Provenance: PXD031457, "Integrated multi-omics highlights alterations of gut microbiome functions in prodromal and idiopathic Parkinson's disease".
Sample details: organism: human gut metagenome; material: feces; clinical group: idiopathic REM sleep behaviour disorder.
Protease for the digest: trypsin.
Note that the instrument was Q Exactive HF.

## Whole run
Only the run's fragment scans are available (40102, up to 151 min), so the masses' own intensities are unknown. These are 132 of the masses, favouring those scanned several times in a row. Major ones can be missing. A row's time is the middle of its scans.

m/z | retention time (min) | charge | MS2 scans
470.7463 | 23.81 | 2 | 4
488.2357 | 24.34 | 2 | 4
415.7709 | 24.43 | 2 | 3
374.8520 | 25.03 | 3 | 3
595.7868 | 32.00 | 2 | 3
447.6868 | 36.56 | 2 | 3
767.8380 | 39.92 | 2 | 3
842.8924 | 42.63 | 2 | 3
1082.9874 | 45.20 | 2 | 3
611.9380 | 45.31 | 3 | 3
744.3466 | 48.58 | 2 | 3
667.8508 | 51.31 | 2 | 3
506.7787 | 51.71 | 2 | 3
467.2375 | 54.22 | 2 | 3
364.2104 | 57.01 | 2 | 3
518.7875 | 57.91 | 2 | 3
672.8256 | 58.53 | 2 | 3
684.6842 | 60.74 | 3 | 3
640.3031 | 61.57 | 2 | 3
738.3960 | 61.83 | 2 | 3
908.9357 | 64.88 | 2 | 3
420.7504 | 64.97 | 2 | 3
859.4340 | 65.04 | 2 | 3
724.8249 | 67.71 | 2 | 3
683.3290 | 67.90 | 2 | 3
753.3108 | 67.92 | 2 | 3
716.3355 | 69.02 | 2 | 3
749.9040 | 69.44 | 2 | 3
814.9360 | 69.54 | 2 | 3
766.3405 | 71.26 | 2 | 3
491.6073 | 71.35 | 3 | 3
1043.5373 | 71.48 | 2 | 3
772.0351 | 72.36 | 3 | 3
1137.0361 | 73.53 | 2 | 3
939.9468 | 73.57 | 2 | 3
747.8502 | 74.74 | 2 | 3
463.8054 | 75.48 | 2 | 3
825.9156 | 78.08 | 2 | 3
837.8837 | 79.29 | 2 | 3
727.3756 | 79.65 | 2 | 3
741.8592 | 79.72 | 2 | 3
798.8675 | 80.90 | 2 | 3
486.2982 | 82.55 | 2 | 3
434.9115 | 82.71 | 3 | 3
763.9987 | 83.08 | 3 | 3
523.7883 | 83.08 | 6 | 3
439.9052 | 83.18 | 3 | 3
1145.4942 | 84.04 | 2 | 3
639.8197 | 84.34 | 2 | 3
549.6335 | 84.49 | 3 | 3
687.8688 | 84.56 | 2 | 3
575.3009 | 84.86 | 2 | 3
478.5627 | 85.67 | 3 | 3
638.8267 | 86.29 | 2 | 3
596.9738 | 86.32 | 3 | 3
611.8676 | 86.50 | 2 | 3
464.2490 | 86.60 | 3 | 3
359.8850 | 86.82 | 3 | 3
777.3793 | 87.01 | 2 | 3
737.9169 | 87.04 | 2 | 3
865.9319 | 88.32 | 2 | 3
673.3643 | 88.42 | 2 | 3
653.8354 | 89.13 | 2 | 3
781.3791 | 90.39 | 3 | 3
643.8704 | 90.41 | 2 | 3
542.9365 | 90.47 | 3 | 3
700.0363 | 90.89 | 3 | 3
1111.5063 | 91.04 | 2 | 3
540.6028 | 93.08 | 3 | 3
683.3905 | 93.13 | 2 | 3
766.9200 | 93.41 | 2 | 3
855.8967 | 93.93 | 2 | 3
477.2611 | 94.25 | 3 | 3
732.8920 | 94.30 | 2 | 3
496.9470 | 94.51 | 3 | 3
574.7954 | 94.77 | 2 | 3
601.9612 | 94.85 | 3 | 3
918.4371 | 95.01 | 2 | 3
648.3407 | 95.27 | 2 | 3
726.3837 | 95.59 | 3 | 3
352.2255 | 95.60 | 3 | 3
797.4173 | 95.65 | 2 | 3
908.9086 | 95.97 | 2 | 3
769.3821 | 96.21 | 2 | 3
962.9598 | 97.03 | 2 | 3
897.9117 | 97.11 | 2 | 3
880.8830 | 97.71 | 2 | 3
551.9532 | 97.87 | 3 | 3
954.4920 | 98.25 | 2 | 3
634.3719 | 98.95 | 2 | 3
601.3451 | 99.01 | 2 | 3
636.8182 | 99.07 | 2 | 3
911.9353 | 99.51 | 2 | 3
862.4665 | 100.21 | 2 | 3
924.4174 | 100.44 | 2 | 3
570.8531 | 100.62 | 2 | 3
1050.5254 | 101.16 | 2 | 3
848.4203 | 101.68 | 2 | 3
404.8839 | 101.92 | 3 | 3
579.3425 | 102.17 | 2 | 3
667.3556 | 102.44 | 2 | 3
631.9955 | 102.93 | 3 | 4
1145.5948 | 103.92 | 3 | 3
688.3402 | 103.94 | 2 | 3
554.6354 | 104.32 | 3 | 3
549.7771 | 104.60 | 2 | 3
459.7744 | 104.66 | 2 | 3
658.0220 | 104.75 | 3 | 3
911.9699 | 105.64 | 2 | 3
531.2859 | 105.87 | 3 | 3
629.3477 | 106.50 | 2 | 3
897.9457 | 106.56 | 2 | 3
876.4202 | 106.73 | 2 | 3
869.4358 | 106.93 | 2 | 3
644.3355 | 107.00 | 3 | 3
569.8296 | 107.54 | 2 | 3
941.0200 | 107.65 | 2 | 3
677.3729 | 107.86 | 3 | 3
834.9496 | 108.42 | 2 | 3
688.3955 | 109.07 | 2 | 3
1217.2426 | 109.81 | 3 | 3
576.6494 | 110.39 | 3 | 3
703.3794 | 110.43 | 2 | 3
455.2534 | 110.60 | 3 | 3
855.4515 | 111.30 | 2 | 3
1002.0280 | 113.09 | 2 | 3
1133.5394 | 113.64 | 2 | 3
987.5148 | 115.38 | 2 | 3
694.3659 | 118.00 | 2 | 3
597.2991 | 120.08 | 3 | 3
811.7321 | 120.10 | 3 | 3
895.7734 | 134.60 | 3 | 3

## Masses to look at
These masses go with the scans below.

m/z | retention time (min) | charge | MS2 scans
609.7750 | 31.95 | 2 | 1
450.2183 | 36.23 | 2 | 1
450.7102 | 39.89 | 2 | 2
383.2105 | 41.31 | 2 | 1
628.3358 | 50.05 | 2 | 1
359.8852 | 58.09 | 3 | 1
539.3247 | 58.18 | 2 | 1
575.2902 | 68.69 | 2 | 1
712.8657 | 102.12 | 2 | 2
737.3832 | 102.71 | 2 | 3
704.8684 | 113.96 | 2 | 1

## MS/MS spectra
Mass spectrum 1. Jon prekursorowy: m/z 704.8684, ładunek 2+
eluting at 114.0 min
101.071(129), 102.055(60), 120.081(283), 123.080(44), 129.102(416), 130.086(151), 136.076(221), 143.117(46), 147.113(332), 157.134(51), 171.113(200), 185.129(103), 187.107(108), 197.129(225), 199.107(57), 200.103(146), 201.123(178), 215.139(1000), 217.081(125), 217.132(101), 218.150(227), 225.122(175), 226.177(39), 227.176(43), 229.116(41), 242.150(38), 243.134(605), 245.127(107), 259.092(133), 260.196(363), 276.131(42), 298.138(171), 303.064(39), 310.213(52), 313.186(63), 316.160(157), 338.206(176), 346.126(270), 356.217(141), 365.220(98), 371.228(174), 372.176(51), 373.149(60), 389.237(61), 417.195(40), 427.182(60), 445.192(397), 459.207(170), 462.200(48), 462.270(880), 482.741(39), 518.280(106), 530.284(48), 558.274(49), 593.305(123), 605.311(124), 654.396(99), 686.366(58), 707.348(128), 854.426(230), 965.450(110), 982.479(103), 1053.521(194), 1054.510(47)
Likeliest peptide: ELLAQFNMPFAK (confidence 0.99)
Peak assignments:
| m/z | ion |
|---|---|
| 101.071 | imm Q |
| 102.055 | a1+ |
| 120.081 | imm F |
| 129.102 | y1-H2O+ |
| 130.086 | y1-NH3+ |
| 147.113 | y1+ |
| 157.134 | LA-CO internal |
| 185.129 | LA internal |
| 200.103 | AQ internal |
| 201.123 | y2-NH3+ |
| 215.139 | a2+ |
| 217.132 | PF-CO internal |
| 218.150 | y2+ |
| 225.122 | b2-H2O+ |
| 227.176 | LL internal |
| 243.134 | b2+ |
| 245.127 | PF internal |
| 276.131 | QF internal |
| 313.186 | LAQ internal |
| 338.206 | b3-H2O+ |
| 356.217 | b3+ |
| 365.220 | y3+ |
| 462.270 | y4+ |
| 593.305 | y5+ |
| 707.348 | y6+ |
| 854.426 | y7+ |
| 965.450 | y8-NH3+ |
| 982.479 | y8+ |
| 1053.521 | y9+ |

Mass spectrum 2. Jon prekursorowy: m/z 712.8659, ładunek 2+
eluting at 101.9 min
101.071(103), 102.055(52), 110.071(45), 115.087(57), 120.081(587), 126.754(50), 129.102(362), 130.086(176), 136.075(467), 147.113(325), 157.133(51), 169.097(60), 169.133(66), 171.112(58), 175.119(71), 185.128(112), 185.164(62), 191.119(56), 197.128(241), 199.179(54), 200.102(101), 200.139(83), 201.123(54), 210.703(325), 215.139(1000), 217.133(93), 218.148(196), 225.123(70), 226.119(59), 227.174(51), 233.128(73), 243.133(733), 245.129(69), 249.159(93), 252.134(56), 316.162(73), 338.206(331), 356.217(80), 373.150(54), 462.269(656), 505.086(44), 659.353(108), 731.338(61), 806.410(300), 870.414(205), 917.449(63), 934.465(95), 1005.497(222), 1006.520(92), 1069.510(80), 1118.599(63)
Against scan 1, this peptide measures about 16.00 Da heavier. Shared peaks include that scan's b2+, b3+, y1+, y2+ and y4+. Shifted by that mass: scan 1's y7+ to 870.414, y9+ to 1069.510.
Likeliest peptide: ELLAQFNM[+15.9949]PFAK (confidence 0.99)
Peak assignments:
| m/z | ion |
|---|---|
| 101.071 | imm Q |
| 102.055 | a1+ |
| 120.081 | imm F |
| 129.102 | y1-H2O+ |
| 130.086 | y1-NH3+ |
| 147.113 | y1+ |
| 157.133 | LA-CO internal |
| 185.128 | LA internal |
| 199.179 | LL-CO internal |
| 200.102 | AQ internal |
| 200.139 | y2-H2O+ |
| 201.123 | y2-NH3+ |
| 215.139 | a2+ |
| 217.133 | PF-CO internal |
| 218.148 | y2+ |
| 225.123 | b2-H2O+ |
| 227.174 | LL internal |
| 243.133 | b2+ |
| 245.129 | PF internal |
| 316.162 | PFA internal |
| 338.206 | b3-H2O+ |
| 356.217 | b3+ |
| 462.269 | y4+ |
| 659.353 | y6-CH4SO+ |
| 870.414 | y7+ |
| 1069.510 | y9+ |
| 1118.599 | y10-CH4SO+ |

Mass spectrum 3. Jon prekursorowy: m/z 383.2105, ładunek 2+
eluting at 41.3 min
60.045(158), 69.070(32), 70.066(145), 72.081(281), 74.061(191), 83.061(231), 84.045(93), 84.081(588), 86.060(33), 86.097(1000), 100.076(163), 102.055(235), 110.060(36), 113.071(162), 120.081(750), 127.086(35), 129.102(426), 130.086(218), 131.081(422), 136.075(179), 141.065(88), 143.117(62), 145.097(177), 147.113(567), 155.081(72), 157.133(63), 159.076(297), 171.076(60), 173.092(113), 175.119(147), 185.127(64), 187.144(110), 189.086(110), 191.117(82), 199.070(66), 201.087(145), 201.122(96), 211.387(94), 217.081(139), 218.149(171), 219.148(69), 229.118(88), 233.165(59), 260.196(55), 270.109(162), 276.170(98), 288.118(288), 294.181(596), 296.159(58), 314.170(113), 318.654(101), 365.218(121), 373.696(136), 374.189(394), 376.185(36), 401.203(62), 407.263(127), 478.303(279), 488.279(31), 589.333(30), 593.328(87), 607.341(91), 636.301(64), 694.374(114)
Likeliest peptide: ASEALFK (confidence 0.80); alternatively ATDALFK (confidence 0.10)
The evidence is split between these peptides.
Peak assignments, taking the likeliest candidate:
| m/z | ion |
|---|---|
| 60.045 | imm S |
| 84.045 | imm E-H2O |
| 84.081 | imm K-NH3 |
| 86.097 | imm L/I |
| 102.055 | imm E |
| 120.081 | imm F |
| 129.102 | y1-H2O+ |
| 130.086 | y1-NH3+ |
| 131.081 | a2+ |
| 141.065 | b2-H2O+ |
| 147.113 | y1+ |
| 157.133 | AL-CO internal |
| 159.076 | b2+ |
| 173.092 | EA-CO internal |
| 185.127 | AL internal |
| 189.086 | SE-CO internal |
| 199.070 | SE-H2O internal |
| 201.087 | EA internal |
| 217.081 | SE internal |
| 270.109 | b3-H2O+ |
| 276.170 | y2-H2O+ |
| 288.118 | b3+ |
| 294.181 | y2+ |
| 296.159 | EAL-H2O internal |
| 314.170 | EAL internal |
| 401.203 | SEAL internal |
| 407.263 | y3+ |
| 478.303 | y4+ |
| 589.333 | y5-H2O+ |
| 607.341 | y5+ |
| 694.374 | y6+ |

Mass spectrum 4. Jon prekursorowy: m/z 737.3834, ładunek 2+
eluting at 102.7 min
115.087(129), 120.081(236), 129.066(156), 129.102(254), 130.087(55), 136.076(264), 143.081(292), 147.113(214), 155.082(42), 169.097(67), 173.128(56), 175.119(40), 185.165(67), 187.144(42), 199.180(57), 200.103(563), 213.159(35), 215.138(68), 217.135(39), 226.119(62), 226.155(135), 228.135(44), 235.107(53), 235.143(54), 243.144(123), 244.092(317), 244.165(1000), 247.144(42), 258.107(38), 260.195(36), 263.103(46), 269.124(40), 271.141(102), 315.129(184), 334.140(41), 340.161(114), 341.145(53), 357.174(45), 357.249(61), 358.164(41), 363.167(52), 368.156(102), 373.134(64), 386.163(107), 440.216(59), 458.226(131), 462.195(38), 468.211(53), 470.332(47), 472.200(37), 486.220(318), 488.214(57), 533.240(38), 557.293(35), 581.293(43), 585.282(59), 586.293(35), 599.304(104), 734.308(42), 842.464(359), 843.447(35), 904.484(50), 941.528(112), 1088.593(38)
Likeliest peptide: AAGADFVGGEELIPK (confidence 0.99)
Peak assignments:
| m/z | ion |
|---|---|
| 115.087 | a2+ |
| 120.081 | imm F |
| 129.066 | AG internal |
| 129.102 | y1-H2O+ |
| 130.087 | y1-NH3+ |
| 143.081 | b2+ |
| 147.113 | y1+ |
| 200.103 | b3+ |
| 226.155 | y2-H2O+ |
| 235.107 | DF-CO internal |
| 243.144 | a4+ |
| 244.092 | GAD internal |
| 244.165 | y2+ |
| 247.144 | FV internal |
| 263.103 | DF internal |
| 271.141 | b4+ |
| 315.129 | AGAD internal |
| 334.140 | ADF internal |
| 357.249 | y3+ |
| 368.156 | b5-H2O+ |
| 373.134 | GGEE internal |
| 386.163 | b5+ |
| 470.332 | y4+ |
| 533.240 | b6+ |
| 842.464 | y8+ |
| 941.528 | y9+ |
| 1088.593 | y10+ |

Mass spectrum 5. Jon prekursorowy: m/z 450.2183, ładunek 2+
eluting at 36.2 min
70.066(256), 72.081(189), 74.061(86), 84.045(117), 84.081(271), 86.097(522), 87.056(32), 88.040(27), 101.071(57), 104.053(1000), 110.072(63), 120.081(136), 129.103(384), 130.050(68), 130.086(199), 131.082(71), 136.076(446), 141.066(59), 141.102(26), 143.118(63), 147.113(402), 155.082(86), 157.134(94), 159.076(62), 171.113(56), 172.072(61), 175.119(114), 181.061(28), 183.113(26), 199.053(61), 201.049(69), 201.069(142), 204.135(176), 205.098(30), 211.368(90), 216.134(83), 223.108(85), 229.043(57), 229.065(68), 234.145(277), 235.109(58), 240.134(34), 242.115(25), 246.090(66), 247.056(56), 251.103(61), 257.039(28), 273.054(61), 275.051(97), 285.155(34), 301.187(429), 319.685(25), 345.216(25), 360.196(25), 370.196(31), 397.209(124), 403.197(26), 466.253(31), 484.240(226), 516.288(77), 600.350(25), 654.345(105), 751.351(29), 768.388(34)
Likeliest peptide: MNGLSYSK (confidence 0.99)
Peak assignments:
| m/z | ion |
|---|---|
| 84.081 | imm K-NH3 |
| 86.097 | imm L/I |
| 87.056 | imm N |
| 104.053 | imm M |
| 129.103 | y1-H2O+ |
| 130.086 | y1-NH3+ |
| 136.076 | imm Y |
| 143.118 | GL-CO internal |
| 147.113 | y1+ |
| 171.113 | GL internal |
| 172.072 | NG internal |
| 216.134 | y2-H2O+ |
| 223.108 | SY-CO internal |
| 229.065 | b2-NH3+ |
| 234.145 | y2+ |
| 246.090 | b2+ |
| 251.103 | SY internal |
| 285.155 | NGL internal |
| 397.209 | y3+ |
| 484.240 | y4+ |
| 654.345 | y6+ |
| 768.388 | y7+ |

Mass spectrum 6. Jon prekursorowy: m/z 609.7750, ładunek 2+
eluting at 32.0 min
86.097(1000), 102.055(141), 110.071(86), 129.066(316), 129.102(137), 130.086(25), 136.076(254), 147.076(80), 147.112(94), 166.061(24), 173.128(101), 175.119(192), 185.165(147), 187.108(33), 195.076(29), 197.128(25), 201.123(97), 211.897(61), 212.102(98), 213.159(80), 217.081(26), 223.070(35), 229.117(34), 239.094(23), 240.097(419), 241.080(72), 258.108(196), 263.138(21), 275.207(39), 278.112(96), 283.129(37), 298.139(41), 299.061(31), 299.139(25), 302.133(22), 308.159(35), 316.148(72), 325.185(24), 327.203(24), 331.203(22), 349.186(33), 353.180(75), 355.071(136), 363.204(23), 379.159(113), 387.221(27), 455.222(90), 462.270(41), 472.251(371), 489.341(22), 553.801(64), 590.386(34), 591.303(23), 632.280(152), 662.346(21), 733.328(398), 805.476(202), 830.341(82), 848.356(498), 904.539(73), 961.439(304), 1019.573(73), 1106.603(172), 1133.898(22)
Likeliest peptide: EQIDTC[+57.0215]PAT[+27.9949]R (confidence 0.85)
Peak assignments:
| m/z | ion |
|---|---|
| 86.097 | imm L/I |
| 102.055 | a1+ |
| 175.119 | y1+ |
| 201.123 | ID-CO internal |
| 217.081 | DT internal |
| 229.117 | ID internal |
| 240.097 | b2-H2O+ |
| 241.080 | b2-NH3+ |
| 258.108 | b2+ |
| 298.139 | PAT[+27.9949] internal |
| 353.180 | b3-H2O+ |
| 455.222 | y4-NH3+ |
| 472.251 | y4+ |
| 632.280 | y5+ |
| 733.328 | y6+ |
| 830.341 | y7-H2O+ |
| 848.356 | y7+ |
| 961.439 | y8+ |

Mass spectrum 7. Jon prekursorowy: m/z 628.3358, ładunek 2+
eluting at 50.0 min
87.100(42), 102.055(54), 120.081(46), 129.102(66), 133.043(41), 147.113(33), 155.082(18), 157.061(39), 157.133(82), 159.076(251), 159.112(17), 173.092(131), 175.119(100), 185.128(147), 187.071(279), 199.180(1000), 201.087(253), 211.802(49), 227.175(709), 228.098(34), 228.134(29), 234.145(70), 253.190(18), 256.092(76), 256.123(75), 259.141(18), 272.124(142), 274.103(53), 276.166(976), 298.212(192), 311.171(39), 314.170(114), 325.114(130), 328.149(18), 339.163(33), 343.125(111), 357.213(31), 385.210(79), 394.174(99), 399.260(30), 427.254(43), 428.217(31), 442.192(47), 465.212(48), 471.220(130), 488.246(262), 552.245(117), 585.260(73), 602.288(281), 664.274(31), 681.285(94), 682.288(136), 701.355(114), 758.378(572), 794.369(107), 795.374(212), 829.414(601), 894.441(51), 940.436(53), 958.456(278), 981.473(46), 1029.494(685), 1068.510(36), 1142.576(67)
Likeliest peptide: ILAAADVNPDTR (confidence 0.99)
Peak assignments:
| m/z | ion |
|---|---|
| 157.133 | LA-CO internal |
| 159.076 | AD-CO internal |
| 175.119 | y1+ |
| 185.128 | LA internal |
| 187.071 | AD internal |
| 199.180 | a2+ |
| 227.175 | b2+ |
| 259.141 | y2-NH3+ |
| 276.166 | y2+ |
| 298.212 | b3+ |
| 311.171 | VNP internal |
| 471.220 | y4-NH3+ |
| 488.246 | y4+ |
| 585.260 | y5-NH3+ |
| 602.288 | y5+ |
| 701.355 | y6+ |
| 958.456 | y9+ |
| 1029.494 | y10+ |
| 1142.576 | y11+ |

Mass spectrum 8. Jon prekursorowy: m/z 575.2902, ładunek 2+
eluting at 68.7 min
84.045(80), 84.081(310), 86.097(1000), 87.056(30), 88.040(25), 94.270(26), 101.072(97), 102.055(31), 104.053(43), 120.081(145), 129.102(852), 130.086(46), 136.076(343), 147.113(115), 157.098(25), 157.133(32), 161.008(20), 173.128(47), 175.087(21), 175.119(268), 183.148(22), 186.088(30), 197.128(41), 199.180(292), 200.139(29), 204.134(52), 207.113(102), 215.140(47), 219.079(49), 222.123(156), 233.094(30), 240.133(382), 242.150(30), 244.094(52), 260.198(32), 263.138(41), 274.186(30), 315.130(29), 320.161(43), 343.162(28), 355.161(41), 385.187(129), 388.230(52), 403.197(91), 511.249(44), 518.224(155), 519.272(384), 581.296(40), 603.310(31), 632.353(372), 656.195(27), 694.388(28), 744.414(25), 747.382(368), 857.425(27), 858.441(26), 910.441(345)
Likeliest peptide: [-17.0265]-QKYDIMNVR (confidence 0.99)
Peak assignments:
| m/z | ion |
|---|---|
| 84.045 | a1+ |
| 84.081 | imm K-NH3 |
| 86.097 | imm L/I |
| 87.056 | imm N |
| 88.040 | imm D |
| 101.072 | imm Q |
| 104.053 | imm M |
| 136.076 | imm Y |
| 175.119 | y1+ |
| 222.123 | b2-H2O+ |
| 240.133 | b2+ |
| 274.186 | y2+ |
| 385.187 | b3-H2O+ |
| 388.230 | y3+ |
| 403.197 | b3+ |
| 518.224 | b4+ |
| 519.272 | y4+ |
| 632.353 | y5+ |
| 747.382 | y6+ |
| 910.441 | y7+ |

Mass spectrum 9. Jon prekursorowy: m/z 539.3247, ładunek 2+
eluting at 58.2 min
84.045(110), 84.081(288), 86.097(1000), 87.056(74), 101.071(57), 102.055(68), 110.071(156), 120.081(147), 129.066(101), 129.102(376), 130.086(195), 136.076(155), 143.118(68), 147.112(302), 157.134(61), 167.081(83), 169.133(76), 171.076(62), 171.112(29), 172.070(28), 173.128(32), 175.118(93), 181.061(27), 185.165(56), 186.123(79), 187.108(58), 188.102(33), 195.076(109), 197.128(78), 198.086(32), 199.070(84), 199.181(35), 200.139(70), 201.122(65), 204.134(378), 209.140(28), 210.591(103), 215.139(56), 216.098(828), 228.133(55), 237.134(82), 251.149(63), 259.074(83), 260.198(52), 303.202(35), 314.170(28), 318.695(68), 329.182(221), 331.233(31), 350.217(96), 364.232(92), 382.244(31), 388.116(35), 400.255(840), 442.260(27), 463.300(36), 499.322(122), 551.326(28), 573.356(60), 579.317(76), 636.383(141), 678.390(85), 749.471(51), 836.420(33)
Likeliest peptide: TNIIHVPVGK (confidence 0.99)
Peak assignments:
| m/z | ion |
|---|---|
| 84.081 | imm K-NH3 |
| 86.097 | imm L/I |
| 87.056 | imm N |
| 110.071 | imm H |
| 129.102 | y1-H2O+ |
| 130.086 | y1-NH3+ |
| 147.112 | y1+ |
| 169.133 | VP-CO internal |
| 186.123 | y2-H2O+ |
| 187.108 | y2-NH3+ |
| 188.102 | a2+ |
| 197.128 | VP internal |
| 198.086 | b2-H2O+ |
| 199.070 | b2-NH3+ |
| 200.139 | NI-CO internal |
| 204.134 | y2+ |
| 209.140 | HV-CO internal |
| 216.098 | b2+ |
| 228.133 | NI internal |
| 237.134 | HV internal |
| 251.149 | IH internal |
| 303.202 | y3+ |
| 318.695 | y6++ |
| 329.182 | b3+ |
| 350.217 | IHV internal |
| 364.232 | IIH internal |
| 382.244 | y4-H2O+ |
| 400.255 | y4+ |
| 442.260 | b4+ |
| 463.300 | IIHV internal |
| 499.322 | y5+ |
| 551.326 | a5+ |
| 579.317 | b5+ |
| 636.383 | y6+ |
| 678.390 | b6+ |
| 749.471 | y7+ |

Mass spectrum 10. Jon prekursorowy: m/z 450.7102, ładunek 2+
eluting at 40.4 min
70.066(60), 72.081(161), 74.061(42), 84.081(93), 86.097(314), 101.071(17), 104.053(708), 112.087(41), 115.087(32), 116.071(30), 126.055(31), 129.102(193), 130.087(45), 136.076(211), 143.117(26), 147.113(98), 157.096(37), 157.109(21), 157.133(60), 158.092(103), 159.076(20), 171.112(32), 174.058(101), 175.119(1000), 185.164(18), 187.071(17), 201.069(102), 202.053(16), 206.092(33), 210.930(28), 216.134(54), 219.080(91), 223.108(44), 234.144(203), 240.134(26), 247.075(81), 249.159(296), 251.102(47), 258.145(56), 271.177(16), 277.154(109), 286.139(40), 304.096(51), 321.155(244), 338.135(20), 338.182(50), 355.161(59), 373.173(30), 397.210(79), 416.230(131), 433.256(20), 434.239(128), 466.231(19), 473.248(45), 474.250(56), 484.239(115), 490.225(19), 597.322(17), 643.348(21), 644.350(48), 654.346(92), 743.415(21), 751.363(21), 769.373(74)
Relative to scan 5, the neutral mass is about 0.98 Da heavier. The peaks in common include that scan's y1+, y2+, y3+, y4+ and y6+. Moved by the same mass: scan 5's b2+ to 247.075, y7+ to 769.373.
Likeliest peptide: MN[+0.9840]GLSYSK (confidence 0.99)
Peak assignments:
| m/z | ion |
|---|---|
| 84.081 | imm K-NH3 |
| 86.097 | imm L/I |
| 104.053 | imm M |
| 129.102 | y1-H2O+ |
| 130.087 | y1-NH3+ |
| 136.076 | imm Y |
| 147.113 | y1+ |
| 216.134 | y2-H2O+ |
| 219.080 | a2+ |
| 234.144 | y2+ |
| 240.134 | GLS-H2O internal |
| 247.075 | b2+ |
| 258.145 | GLS internal |
| 286.139 | N[+0.9840]GL internal |
| 304.096 | b3+ |
| 338.135 | SYS internal |
| 373.173 | N[+0.9840]GLS internal |
| 397.210 | y3+ |
| 466.231 | y4-H2O+ |
| 484.239 | y4+ |
| 597.322 | y5+ |
| 654.346 | y6+ |
| 751.363 | y7-H2O+ |
| 769.373 | y7+ |

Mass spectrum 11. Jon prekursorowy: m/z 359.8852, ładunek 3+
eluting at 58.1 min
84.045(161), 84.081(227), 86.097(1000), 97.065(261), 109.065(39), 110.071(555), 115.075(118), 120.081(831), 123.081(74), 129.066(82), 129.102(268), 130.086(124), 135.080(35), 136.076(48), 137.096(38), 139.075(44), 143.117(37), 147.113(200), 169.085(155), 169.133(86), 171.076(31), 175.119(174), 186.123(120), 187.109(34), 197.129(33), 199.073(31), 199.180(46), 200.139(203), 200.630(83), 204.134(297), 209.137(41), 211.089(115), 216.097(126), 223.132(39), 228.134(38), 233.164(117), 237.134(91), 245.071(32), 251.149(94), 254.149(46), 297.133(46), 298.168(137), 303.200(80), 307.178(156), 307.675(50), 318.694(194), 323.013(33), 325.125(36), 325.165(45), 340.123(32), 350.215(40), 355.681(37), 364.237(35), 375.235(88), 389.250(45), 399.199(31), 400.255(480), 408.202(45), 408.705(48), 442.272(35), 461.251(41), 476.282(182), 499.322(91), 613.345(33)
Same neutral mass as scan 9, in a different charge state and at about the same time. Recurring here: scan 9's b2+, y1+, y2+, y3+, y4+, y5+ and y6++.
Likeliest peptide: TNIIHVPVGK (confidence 0.99)
Peak assignments:
| m/z | ion |
|---|---|
| 84.081 | imm K-NH3 |
| 86.097 | imm L/I |
| 110.071 | imm H |
| 129.102 | y1-H2O+ |
| 130.086 | y1-NH3+ |
| 147.113 | y1+ |
| 169.133 | VP-CO internal |
| 186.123 | y2-H2O+ |
| 187.109 | y2-NH3+ |
| 197.129 | VP internal |
| 199.073 | b2-NH3+ |
| 200.139 | NI-CO internal |
| 200.630 | y4++ |
| 204.134 | y2+ |
| 209.137 | HV-CO internal |
| 216.097 | b2+ |
| 228.134 | NI internal |
| 237.134 | HV internal |
| 251.149 | IH internal |
| 254.149 | PVG internal |
| 303.200 | y3+ |
| 318.694 | y6++ |
| 350.215 | IHV internal |
| 375.235 | y7++ |
| 400.255 | y4+ |
| 499.322 | y5+ |

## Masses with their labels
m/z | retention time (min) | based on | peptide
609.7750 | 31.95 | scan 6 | EQIDTC[+57.0215]PAT[+27.9949]R
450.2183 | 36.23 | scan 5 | MNGLSYSK
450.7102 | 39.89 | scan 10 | MN[+0.9840]GLSYSK
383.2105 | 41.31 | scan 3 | ASEALFK (uncertain)
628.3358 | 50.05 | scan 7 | ILAAADVNPDTR
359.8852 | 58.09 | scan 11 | TNIIHVPVGK
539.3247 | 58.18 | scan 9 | TNIIHVPVGK
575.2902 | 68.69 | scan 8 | [-17.0265]-QKYDIMNVR
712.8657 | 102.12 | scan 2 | ELLAQFNM[+15.9949]PFAK
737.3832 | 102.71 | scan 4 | AAGADFVGGEELIPK
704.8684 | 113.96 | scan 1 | ELLAQFNMPFAK